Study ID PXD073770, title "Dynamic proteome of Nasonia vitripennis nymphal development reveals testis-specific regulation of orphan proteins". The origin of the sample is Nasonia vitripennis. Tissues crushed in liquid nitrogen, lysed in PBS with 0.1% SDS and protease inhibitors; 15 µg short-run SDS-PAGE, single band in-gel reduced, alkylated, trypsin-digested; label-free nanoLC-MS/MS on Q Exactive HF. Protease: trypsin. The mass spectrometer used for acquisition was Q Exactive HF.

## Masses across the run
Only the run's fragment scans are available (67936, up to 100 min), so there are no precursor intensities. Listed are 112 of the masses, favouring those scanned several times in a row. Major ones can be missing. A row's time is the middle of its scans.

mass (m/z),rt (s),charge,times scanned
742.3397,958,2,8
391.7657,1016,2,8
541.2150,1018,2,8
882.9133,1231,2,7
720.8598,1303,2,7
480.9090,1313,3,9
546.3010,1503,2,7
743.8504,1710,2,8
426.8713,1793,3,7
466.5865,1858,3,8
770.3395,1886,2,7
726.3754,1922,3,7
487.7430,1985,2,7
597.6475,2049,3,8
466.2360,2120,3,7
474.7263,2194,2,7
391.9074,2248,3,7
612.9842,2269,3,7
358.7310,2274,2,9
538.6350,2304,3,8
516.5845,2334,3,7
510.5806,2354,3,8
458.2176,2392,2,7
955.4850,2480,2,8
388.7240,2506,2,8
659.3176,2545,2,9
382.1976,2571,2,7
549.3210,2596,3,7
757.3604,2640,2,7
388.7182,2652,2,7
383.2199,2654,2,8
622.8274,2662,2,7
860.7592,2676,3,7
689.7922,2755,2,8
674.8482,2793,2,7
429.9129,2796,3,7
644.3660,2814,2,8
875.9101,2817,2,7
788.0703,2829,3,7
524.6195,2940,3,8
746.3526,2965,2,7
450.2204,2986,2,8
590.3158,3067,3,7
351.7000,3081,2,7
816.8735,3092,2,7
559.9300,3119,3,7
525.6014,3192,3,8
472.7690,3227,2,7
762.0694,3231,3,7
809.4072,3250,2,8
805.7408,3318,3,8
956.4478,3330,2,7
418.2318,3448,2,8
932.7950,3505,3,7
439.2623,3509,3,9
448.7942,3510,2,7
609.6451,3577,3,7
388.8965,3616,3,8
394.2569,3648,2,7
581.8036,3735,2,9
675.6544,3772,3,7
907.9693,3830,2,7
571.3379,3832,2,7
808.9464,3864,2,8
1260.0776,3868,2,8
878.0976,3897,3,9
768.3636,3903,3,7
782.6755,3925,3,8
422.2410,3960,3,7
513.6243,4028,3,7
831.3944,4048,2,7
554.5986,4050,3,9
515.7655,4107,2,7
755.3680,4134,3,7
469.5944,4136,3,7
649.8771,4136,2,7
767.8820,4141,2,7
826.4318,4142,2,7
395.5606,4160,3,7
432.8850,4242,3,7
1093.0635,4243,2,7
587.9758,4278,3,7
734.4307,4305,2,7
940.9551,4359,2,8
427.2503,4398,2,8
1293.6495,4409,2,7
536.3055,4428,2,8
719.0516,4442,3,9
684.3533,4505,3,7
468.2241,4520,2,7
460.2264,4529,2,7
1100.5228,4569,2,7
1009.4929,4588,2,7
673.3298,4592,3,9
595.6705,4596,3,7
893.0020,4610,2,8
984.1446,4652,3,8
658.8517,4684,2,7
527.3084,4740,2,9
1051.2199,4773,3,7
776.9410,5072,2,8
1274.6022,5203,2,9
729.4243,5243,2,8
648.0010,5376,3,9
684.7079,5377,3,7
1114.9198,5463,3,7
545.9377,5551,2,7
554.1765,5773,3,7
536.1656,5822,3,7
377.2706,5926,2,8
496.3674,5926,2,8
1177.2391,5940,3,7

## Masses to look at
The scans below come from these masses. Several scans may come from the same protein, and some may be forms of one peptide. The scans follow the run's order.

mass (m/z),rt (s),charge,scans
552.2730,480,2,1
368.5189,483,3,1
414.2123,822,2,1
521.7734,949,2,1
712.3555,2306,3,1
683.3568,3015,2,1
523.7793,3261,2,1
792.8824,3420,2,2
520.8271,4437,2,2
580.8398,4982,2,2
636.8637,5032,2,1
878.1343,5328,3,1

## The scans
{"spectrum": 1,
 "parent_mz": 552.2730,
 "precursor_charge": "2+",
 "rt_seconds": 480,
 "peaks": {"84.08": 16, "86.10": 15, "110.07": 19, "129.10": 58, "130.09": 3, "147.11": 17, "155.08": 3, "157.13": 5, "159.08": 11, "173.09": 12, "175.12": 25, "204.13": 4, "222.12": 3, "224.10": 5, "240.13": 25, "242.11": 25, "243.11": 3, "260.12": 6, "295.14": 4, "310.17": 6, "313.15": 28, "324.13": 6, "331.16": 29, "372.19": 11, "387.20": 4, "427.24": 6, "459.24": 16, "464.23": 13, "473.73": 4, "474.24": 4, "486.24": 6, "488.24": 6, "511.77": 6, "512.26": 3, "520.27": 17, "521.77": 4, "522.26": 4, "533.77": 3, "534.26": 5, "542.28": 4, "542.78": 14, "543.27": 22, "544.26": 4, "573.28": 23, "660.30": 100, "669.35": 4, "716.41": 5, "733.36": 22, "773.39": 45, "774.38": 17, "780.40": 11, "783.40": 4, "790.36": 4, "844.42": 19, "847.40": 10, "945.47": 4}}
Shortlist: {"ASTAISSSSHR": "near certain, 99%"}
Peak annotations: 86.10 -> Imm-L/I; 110.07 -> Imm-H; 155.08 -> int(TA-H2O); 159.08 -> b2+; 173.09 -> int(TA); 175.12 -> y1+; 242.11 -> b3-H2O+; 260.12 -> b3+; 313.15 -> b4-H2O+; 331.16 -> b4+; 387.20 -> y7++; 464.23 -> y9-H2O++; 486.24 -> y4+; 543.27 -> prec-H2O++; 573.28 -> y5+; 660.30 -> y6+; 773.39 -> y7+; 844.42 -> y8+; 945.47 -> y9+

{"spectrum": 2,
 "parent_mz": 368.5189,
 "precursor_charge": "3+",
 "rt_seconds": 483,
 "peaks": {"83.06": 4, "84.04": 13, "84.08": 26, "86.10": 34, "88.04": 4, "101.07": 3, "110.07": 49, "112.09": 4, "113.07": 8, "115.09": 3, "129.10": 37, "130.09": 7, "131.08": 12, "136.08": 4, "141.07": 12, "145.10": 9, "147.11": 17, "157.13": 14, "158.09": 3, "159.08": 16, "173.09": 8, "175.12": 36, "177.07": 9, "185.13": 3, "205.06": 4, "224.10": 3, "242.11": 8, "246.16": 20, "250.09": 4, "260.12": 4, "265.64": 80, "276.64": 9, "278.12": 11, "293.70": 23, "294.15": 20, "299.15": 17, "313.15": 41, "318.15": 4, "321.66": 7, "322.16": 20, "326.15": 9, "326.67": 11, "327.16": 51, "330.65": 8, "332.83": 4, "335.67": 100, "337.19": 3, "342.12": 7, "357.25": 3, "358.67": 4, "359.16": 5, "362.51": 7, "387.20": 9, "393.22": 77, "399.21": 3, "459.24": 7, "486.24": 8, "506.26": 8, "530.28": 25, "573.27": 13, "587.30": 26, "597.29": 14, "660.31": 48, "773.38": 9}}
The same neutral mass as scan 1, at another charge and at about the same time. Recurring here: scan 1's b2+, y1+, y4+, y5+, y6+, y7+ and y7++.
Shortlist: {"ASTAISSSSHR": "near certain, 99%"}
Peak annotations: 86.10 -> Imm-L/I; 110.07 -> Imm-H; 112.09 -> Imm-R-NH3; 131.08 -> a2+; 141.07 -> b2-H2O+; 158.09 -> y1-NH3+; 159.08 -> b2+; 175.12 -> y1+; 242.11 -> b3-H2O+; 330.65 -> y6++; 362.51 -> prec-H2O+++; 387.20 -> y7++; 399.21 -> y3+; 486.24 -> y4+; 573.27 -> y5+; 660.31 -> y6+; 773.38 -> y7+

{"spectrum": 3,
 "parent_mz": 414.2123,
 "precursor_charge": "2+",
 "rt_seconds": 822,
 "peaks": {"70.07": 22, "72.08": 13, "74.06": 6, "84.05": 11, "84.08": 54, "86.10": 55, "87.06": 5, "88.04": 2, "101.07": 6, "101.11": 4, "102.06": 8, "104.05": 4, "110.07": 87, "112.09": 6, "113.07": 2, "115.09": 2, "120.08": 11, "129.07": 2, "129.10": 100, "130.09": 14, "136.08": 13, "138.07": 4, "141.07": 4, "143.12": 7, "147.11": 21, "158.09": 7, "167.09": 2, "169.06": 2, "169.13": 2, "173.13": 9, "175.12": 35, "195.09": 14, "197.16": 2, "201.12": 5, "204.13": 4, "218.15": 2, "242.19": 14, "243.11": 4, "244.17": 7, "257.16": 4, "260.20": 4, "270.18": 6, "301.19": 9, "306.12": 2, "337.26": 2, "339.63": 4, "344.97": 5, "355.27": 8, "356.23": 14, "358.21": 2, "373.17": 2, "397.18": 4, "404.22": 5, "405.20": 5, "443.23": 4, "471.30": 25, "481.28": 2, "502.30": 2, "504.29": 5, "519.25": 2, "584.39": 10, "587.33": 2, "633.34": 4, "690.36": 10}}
Shortlist: {"HGEMVVR": "likely, 80%"}
Peak annotations: 72.08 -> Imm-V; 84.05 -> Imm-E-H2O; 102.06 -> Imm-E; 104.05 -> Imm-M; 110.07 -> Imm-H; 112.09 -> Imm-R-NH3; 158.09 -> y1-NH3+; 167.09 -> a2+; 175.12 -> y1+; 195.09 -> b2+; 257.16 -> y2-NH3+; 306.12 -> b3-H2O+; 356.23 -> y3-NH3+; 405.20 -> prec-H2O++; 504.29 -> y4+; 633.34 -> y5+; 690.36 -> y6+

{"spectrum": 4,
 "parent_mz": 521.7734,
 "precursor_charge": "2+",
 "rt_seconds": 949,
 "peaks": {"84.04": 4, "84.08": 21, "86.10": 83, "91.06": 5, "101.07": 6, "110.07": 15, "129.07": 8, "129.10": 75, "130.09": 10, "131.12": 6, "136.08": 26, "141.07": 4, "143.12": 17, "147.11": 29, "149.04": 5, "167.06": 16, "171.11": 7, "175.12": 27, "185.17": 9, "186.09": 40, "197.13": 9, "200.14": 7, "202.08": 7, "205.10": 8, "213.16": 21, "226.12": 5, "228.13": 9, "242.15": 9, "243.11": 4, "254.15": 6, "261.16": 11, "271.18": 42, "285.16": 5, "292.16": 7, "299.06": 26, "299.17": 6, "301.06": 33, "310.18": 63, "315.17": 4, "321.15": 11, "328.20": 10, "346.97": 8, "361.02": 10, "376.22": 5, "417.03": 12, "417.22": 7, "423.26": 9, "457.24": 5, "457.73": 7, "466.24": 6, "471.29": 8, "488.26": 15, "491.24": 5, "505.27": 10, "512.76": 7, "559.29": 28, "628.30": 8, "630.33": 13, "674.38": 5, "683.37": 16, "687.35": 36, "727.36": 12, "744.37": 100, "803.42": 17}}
Shortlist: {"AGGLGGAAANQR": "near certain, 99%"}
Peak annotations: 84.04 -> Imm-Q-NH3; 86.10 -> Imm-L/I; 101.07 -> a2+; 129.07 -> b2+; 175.12 -> y1+; 186.09 -> b3+; 228.13 -> int(GGL); 271.18 -> a4+; 285.16 -> int(GGLG); 299.17 -> b4+; 417.22 -> y3+; 466.24 -> b7-H2O+; 488.26 -> y4+; 559.29 -> y5+; 630.33 -> y6+; 687.35 -> y7+; 744.37 -> y8+

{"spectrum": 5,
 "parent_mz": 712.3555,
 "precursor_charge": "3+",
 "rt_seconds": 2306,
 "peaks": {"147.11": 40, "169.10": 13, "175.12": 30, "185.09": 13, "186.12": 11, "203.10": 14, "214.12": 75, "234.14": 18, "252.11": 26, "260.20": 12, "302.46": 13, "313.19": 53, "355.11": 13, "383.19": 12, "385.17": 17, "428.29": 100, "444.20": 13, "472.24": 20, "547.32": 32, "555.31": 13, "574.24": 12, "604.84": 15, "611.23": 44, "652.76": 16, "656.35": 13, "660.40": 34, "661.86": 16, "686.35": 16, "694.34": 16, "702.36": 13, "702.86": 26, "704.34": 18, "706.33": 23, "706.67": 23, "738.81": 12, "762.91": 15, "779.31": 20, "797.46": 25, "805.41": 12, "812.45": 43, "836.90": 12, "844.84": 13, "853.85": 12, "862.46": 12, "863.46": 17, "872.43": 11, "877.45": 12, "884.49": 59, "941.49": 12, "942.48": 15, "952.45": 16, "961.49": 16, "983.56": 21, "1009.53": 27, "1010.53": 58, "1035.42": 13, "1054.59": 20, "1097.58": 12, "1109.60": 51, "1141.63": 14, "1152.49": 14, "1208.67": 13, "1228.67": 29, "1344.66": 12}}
Shortlist: {"HNMNNPAQSSAVSHLATLSR": "near certain, 99%"}
Peak annotations: 175.12 -> y1+; 252.11 -> b2+; 547.32 -> y5+; 611.23 -> b5+; 660.40 -> y6+; 706.67 -> prec-NH3+++; 762.91 -> y15++; 797.46 -> y7+; 884.49 -> y8+; 942.48 -> y18++; 983.56 -> y9+; 1054.59 -> y10+; 1141.63 -> y11+; 1152.49 -> b11+; 1228.67 -> y12+

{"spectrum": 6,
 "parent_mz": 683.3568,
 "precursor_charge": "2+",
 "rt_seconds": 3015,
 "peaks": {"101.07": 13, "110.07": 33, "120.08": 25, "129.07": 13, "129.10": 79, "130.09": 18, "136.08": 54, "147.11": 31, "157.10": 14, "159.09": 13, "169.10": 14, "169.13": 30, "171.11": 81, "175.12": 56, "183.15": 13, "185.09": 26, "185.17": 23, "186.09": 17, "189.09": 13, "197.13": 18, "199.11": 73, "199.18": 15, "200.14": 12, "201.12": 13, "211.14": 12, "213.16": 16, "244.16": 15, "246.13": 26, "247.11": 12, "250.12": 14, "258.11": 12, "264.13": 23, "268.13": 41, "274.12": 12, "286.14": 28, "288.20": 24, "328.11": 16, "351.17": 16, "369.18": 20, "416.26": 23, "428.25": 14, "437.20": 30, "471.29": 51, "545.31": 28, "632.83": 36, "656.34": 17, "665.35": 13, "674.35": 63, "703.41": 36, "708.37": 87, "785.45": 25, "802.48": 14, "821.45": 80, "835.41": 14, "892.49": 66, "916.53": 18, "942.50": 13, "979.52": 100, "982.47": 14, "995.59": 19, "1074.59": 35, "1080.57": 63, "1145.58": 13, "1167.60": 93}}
Shortlist: {"TPSTSALYEQIR": "near certain, 99%"}
Peak annotations: 101.07 -> Imm-Q; 136.08 -> Imm-Y; 157.10 -> int(PS-CO); 171.11 -> a2+; 175.12 -> y1+; 185.09 -> int(PS); 189.09 -> int(ST); 199.11 -> b2+; 258.11 -> int(EQ); 268.13 -> b3-H2O+; 286.14 -> b3+; 288.20 -> y2+; 369.18 -> b4-H2O+; 416.26 -> y3+; 632.83 -> y11++; 674.35 -> prec-H2O++; 708.37 -> y5+; 821.45 -> y6+; 892.49 -> y7+; 979.52 -> y8+; 1080.57 -> y9+; 1167.60 -> y10+

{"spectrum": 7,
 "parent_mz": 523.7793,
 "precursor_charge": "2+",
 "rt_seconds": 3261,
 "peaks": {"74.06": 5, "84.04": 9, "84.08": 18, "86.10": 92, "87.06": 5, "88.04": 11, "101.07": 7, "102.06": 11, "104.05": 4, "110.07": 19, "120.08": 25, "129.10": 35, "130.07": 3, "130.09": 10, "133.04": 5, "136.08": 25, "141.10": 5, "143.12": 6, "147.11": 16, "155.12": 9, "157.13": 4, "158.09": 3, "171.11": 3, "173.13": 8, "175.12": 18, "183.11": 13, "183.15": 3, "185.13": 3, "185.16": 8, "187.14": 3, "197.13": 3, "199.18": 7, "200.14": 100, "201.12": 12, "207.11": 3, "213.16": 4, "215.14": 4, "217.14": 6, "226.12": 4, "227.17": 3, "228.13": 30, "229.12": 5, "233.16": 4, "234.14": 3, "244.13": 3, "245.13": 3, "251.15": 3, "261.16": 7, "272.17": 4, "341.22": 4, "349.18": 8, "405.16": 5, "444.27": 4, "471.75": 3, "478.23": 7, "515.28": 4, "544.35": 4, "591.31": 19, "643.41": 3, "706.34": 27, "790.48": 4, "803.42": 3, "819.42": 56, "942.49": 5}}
Shortlist: {"NILDLESSR": "near certain, 99%"}
Peak annotations: 84.04 -> Imm-E-H2O; 86.10 -> Imm-L/I; 87.06 -> a1+; 88.04 -> Imm-D; 102.06 -> Imm-E; 158.09 -> y1-NH3+; 175.12 -> y1+; 199.18 -> int(IL-CO); 200.14 -> a2+; 227.17 -> int(IL); 228.13 -> b2+; 341.22 -> b3+; 349.18 -> y3+; 478.23 -> y4+; 591.31 -> y5+; 706.34 -> y6+; 819.42 -> y7+

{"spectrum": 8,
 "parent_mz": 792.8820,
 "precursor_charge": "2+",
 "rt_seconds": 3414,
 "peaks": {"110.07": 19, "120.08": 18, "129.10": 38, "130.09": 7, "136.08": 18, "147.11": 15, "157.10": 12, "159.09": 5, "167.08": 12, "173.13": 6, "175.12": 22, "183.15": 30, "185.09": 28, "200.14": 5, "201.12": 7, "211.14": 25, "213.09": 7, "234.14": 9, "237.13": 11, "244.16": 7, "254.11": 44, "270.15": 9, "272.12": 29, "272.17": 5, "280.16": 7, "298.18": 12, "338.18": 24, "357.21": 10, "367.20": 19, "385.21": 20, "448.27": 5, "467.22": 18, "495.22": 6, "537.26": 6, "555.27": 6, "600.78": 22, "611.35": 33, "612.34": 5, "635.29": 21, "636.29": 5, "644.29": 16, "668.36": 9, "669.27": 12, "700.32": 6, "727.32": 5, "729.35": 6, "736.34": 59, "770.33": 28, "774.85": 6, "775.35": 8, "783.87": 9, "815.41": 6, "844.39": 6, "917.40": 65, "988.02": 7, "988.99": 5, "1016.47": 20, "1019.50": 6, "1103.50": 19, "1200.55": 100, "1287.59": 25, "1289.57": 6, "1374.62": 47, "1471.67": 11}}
Shortlist: {"IPSSPSVFTSDEYR": "near certain, 99%"}
Peak annotations: 120.08 -> Imm-F; 136.08 -> Imm-Y; 157.10 -> int(PS-CO); 167.08 -> int(PS-H2O); 175.12 -> y1+; 183.15 -> a2+; 185.09 -> int(PS); 211.14 -> b2+; 280.16 -> b3-H2O+; 298.18 -> b3+; 338.18 -> y2+; 357.21 -> a4+; 367.20 -> b4-H2O+; 385.21 -> b4+; 467.22 -> y3+; 600.78 -> y10++; 635.29 -> y11-H2O++; 644.29 -> y11++; 668.36 -> b7+; 736.34 -> y13++; 770.33 -> y6+; 783.87 -> prec-H2O++; 917.40 -> y7+; 1016.47 -> y8+; 1103.50 -> y9+; 1200.55 -> y10+; 1287.59 -> y11+; 1374.62 -> y12+; 1471.67 -> y13+

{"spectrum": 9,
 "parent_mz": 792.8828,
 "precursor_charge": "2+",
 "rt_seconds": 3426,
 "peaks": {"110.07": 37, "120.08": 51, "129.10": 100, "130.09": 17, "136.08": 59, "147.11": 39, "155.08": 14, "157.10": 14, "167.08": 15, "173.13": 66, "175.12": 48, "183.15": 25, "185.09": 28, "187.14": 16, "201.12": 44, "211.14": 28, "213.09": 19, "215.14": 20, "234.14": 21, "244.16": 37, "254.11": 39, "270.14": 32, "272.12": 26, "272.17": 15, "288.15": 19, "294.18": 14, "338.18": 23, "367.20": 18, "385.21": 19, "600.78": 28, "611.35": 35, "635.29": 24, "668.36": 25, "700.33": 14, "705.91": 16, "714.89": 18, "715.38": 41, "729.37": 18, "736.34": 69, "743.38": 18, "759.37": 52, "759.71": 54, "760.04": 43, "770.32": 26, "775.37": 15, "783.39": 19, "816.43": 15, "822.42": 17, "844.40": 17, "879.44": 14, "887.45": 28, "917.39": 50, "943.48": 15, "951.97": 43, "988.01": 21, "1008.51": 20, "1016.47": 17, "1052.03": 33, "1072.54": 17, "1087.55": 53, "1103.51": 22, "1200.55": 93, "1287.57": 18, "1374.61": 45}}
The same precursor as scan 8 and at about the same time. Shared peaks include scan 8's y2+, y7+, y8+, y10+, y10++, y11+, y12+ and y13++.
Shortlist: {"IPSSPSVFTSDEYR": "near certain, 99%"}
Peak annotations: 120.08 -> Imm-F; 136.08 -> Imm-Y; 175.12 -> y1+; 183.15 -> a2+; 211.14 -> b2+; 254.11 -> int(PSS-H2O); 272.12 -> int(PSS); 338.18 -> y2+; 367.20 -> b4-H2O+; 385.21 -> b4+; 600.78 -> y10++; 635.29 -> y11-H2O++; 668.36 -> b7+; 736.34 -> y13++; 917.39 -> y7+; 1016.47 -> y8+; 1200.55 -> y10+; 1287.57 -> y11+; 1374.61 -> y12+

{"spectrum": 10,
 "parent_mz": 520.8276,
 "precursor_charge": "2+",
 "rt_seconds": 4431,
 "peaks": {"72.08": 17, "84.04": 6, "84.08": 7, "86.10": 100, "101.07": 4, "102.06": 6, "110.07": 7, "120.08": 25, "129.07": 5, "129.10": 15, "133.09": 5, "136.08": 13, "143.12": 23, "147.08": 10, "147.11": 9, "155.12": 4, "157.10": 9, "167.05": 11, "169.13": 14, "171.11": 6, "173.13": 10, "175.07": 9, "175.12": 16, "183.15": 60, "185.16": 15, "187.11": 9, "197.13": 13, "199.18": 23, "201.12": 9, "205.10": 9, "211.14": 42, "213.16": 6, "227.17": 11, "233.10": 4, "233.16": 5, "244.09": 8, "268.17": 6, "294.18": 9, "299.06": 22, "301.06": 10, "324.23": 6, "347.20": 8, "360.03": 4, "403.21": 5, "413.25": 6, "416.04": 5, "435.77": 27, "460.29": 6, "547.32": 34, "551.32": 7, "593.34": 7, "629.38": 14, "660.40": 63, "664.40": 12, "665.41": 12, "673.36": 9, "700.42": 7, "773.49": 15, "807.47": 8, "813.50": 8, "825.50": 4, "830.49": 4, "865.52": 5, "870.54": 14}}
Shortlist: {"GLPIISLATR": "near certain, 99%"}
Peak annotations: 86.10 -> Imm-L/I; 143.12 -> a2+; 171.11 -> b2+; 175.12 -> y1+; 268.17 -> b3+; 324.23 -> int(LPI); 347.20 -> y3+; 435.77 -> y8++; 460.29 -> y4+; 547.32 -> y5+; 660.40 -> y6+; 773.49 -> y7+; 870.54 -> y8+

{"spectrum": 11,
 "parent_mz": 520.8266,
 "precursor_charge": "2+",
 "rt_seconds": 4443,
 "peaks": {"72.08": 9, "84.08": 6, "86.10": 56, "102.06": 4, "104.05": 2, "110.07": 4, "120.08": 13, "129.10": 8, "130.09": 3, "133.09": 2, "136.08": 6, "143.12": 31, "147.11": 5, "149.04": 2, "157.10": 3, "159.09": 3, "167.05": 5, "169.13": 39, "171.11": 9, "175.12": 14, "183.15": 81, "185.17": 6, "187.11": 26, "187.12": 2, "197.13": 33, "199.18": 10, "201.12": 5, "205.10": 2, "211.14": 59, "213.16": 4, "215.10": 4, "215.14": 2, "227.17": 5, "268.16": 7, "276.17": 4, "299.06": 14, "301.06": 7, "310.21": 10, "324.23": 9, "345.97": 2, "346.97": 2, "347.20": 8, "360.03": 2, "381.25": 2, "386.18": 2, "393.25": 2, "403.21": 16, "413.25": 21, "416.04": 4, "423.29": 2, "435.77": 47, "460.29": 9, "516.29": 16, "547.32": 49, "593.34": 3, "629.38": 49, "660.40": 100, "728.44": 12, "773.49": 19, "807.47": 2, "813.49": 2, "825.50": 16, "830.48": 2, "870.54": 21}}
Same precursor as scan 10 and at about the same time. Recurring here: scan 10's y1+, y3+, y4+, y5+, y6+, y7+, y8+ and y8++.
Shortlist: {"GLPIISLATR": "near certain, 99%"}
Peak annotations: 86.10 -> Imm-L/I; 143.12 -> a2+; 171.11 -> b2+; 175.12 -> y1+; 183.15 -> int(LP-CO); 199.18 -> int(II-CO); 201.12 -> int(IS); 211.14 -> int(LP); 227.17 -> int(II); 268.16 -> b3+; 276.17 -> y2+; 324.23 -> int(LPI); 347.20 -> y3+; 381.25 -> b4+; 435.77 -> y8++; 460.29 -> y4+; 547.32 -> y5+; 660.40 -> y6+; 773.49 -> y7+; 870.54 -> y8+

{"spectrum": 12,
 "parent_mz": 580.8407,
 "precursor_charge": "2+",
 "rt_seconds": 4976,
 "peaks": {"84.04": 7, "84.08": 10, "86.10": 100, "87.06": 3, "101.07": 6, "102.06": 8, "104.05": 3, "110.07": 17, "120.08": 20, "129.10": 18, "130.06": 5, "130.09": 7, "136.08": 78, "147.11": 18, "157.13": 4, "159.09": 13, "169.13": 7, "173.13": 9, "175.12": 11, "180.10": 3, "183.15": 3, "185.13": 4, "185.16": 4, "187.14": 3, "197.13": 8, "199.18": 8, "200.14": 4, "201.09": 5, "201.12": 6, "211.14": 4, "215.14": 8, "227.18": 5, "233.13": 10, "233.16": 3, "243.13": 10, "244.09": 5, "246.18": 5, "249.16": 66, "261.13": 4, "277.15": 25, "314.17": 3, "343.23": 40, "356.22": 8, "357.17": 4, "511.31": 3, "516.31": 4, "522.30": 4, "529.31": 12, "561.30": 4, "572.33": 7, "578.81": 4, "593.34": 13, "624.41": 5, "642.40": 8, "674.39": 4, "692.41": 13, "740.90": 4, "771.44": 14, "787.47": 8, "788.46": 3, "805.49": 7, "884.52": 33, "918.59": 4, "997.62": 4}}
Shortlist: {"YLLEIWPVK": "near certain, 99%"}
Peak annotations: 84.04 -> Imm-E-H2O; 84.08 -> Imm-K-NH3; 86.10 -> Imm-L/I; 102.06 -> Imm-E; 129.10 -> y1-H2O+; 130.09 -> y1-NH3+; 136.08 -> Imm-Y; 147.11 -> y1+; 159.09 -> Imm-W; 169.13 -> int(PV-CO); 197.13 -> int(PV); 199.18 -> int(LL-CO); 215.14 -> int(LE-CO); 227.18 -> int(LL); 243.13 -> int(LE); 246.18 -> y2+; 249.16 -> a2+; 277.15 -> b2+; 343.23 -> y3+; 356.22 -> int(LLE); 529.31 -> y4+; 572.33 -> prec-NH3++; 642.40 -> y5+; 771.44 -> y6+; 884.52 -> y7+

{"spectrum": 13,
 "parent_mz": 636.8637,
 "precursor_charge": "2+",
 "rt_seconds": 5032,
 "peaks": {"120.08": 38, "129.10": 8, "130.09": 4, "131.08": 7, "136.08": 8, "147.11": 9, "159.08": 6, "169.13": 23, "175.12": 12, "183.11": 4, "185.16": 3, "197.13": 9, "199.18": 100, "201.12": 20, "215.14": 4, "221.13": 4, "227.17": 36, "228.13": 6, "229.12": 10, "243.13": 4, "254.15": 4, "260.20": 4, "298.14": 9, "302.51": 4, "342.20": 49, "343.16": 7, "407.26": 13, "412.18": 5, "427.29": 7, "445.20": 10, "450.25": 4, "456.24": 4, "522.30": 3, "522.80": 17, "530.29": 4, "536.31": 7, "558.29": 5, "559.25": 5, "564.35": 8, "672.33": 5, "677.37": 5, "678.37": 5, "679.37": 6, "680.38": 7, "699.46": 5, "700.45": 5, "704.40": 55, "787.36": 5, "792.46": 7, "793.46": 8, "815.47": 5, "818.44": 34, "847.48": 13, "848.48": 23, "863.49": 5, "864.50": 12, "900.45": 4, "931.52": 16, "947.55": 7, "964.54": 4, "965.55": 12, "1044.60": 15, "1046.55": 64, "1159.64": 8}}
Shortlist: {"LLDINPAEFLK": "near certain, 99%"}
Peak annotations: 120.08 -> Imm-F; 129.10 -> y1-H2O+; 130.09 -> y1-NH3+; 147.11 -> y1+; 199.18 -> a2+; 201.12 -> int(LD-CO); 227.17 -> b2+; 228.13 -> int(IN); 229.12 -> int(LD); 260.20 -> y2+; 298.14 -> int(PAE); 342.20 -> b3+; 343.16 -> int(DIN); 407.26 -> y3+; 412.18 -> int(NPAE); 445.20 -> int(PAEF); 456.24 -> int(LDIN); 536.31 -> y4+; 558.29 -> int(PAEFL); 704.40 -> y6+; 818.44 -> y7+; 931.52 -> y8+; 1046.55 -> y9+; 1159.64 -> y10+
Another precursor seems to contribute: SAFTALDYLIR (2+, m/z 635.35): 159.08 -> b2+; 175.12 -> y1+; 564.35 -> y4+; 679.37 -> y5+; 792.46 -> y6+; 964.54 -> y8+

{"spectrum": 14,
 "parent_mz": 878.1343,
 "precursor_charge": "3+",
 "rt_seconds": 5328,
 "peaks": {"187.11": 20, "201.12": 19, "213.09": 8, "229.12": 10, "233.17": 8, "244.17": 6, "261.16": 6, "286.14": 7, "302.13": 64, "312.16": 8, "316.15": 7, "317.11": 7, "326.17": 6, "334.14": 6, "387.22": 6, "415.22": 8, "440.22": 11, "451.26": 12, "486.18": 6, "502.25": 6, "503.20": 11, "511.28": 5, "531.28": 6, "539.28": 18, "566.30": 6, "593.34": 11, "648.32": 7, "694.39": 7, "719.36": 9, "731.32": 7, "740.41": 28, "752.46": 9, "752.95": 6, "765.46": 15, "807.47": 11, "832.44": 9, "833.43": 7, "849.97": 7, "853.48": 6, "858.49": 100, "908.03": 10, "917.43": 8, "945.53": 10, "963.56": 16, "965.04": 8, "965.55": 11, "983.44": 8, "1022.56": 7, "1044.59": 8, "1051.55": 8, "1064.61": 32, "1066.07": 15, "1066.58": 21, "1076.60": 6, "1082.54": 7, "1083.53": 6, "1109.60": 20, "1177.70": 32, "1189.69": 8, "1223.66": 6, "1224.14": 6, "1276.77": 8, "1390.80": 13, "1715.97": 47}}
Shortlist: {"SVDLSSDNVPDINVITGVLKDYLR": "near certain, 99%"}
Peak annotations: 187.11 -> b2+; 201.12 -> int(LS); 213.09 -> int(PD); 229.12 -> int(DL); 302.13 -> b3+; 312.16 -> int(VPD); 316.15 -> int(DLS); 317.11 -> int(SDN); 326.17 -> int(PDI); 387.22 -> a4+; 415.22 -> b4+; 440.22 -> int(PDIN); 451.26 -> y3+; 502.25 -> b5+; 539.28 -> int(PDINV); 566.30 -> y4+; 694.39 -> y5+; 752.46 -> y13++; 807.47 -> y6+; 849.97 -> y15-NH3++; 858.49 -> y15++; 908.03 -> y16++; 917.43 -> b9+; 963.56 -> y8+; 965.04 -> y17++; 965.55 -> y17++ iso1; 1022.56 -> y18++; 1064.61 -> y9+; 1066.07 -> y19++; 1066.58 -> y19++ iso1; 1109.60 -> y20++; 1177.70 -> y10+; 1223.66 -> y22++; 1276.77 -> y11+; 1390.80 -> y12+; 1715.97 -> y15+

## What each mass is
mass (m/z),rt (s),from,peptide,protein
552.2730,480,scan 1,ASTAISSSSHR,Rho GTPase-activating protein 100F (A0A7M7PWZ2)
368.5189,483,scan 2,ASTAISSSSHR,Rho GTPase-activating protein 100F (A0A7M7PWZ2)
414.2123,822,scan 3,HGEMVVR (uncertain),"Rho GTPase-activating protein 100F (A0A7M7PWZ2), if the peptide is right"
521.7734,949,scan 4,AGGLGGAAANQR,Rho GTPase-activating protein 100F (A0A7M7PWZ2)
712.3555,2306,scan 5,HNMNNPAQSSAVSHLATLSR,Rho GTPase-activating protein 100F (A0A7M7PWZ2)
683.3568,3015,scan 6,TPSTSALYEQIR,Rho GTPase-activating protein 100F (A0A7M7PWZ2)
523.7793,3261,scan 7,NILDLESSR,Rho GTPase-activating protein 100F (A0A7M7PWZ2)
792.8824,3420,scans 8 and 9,IPSSPSVFTSDEYR,Rho GTPase-activating protein 100F (A0A7M7PWZ2)
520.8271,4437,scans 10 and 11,GLPIISLATR,Rho GTPase-activating protein 100F (A0A7M7PWZ2)
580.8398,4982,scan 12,YLLEIWPVK,Rho GTPase-activating protein 100F (A0A7M7PWZ2)
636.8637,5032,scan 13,LLDINPAEFLK,Rho GTPase-activating protein 100F (A0A7M7PWZ2)
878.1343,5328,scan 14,SVDLSSDNVPDINVITGVLKDYLR,Rho GTPase-activating protein 100F (A0A7M7PWZ2)

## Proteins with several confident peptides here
- Scans 1, 2, 4, 5, 6, 7, 8, 9, 10, 11, 12, 13 and 14: 10 peptides of Rho GTPase-activating protein 100F (A0A7M7PWZ2). These scans cover residues 588-607, 670-683, 689-700, 758-768, 792-803, 812-820, 836-846, 1024-1033, 1117-1140 and 1241-1249 of its 1565 residues. Scan 3 may belong here too.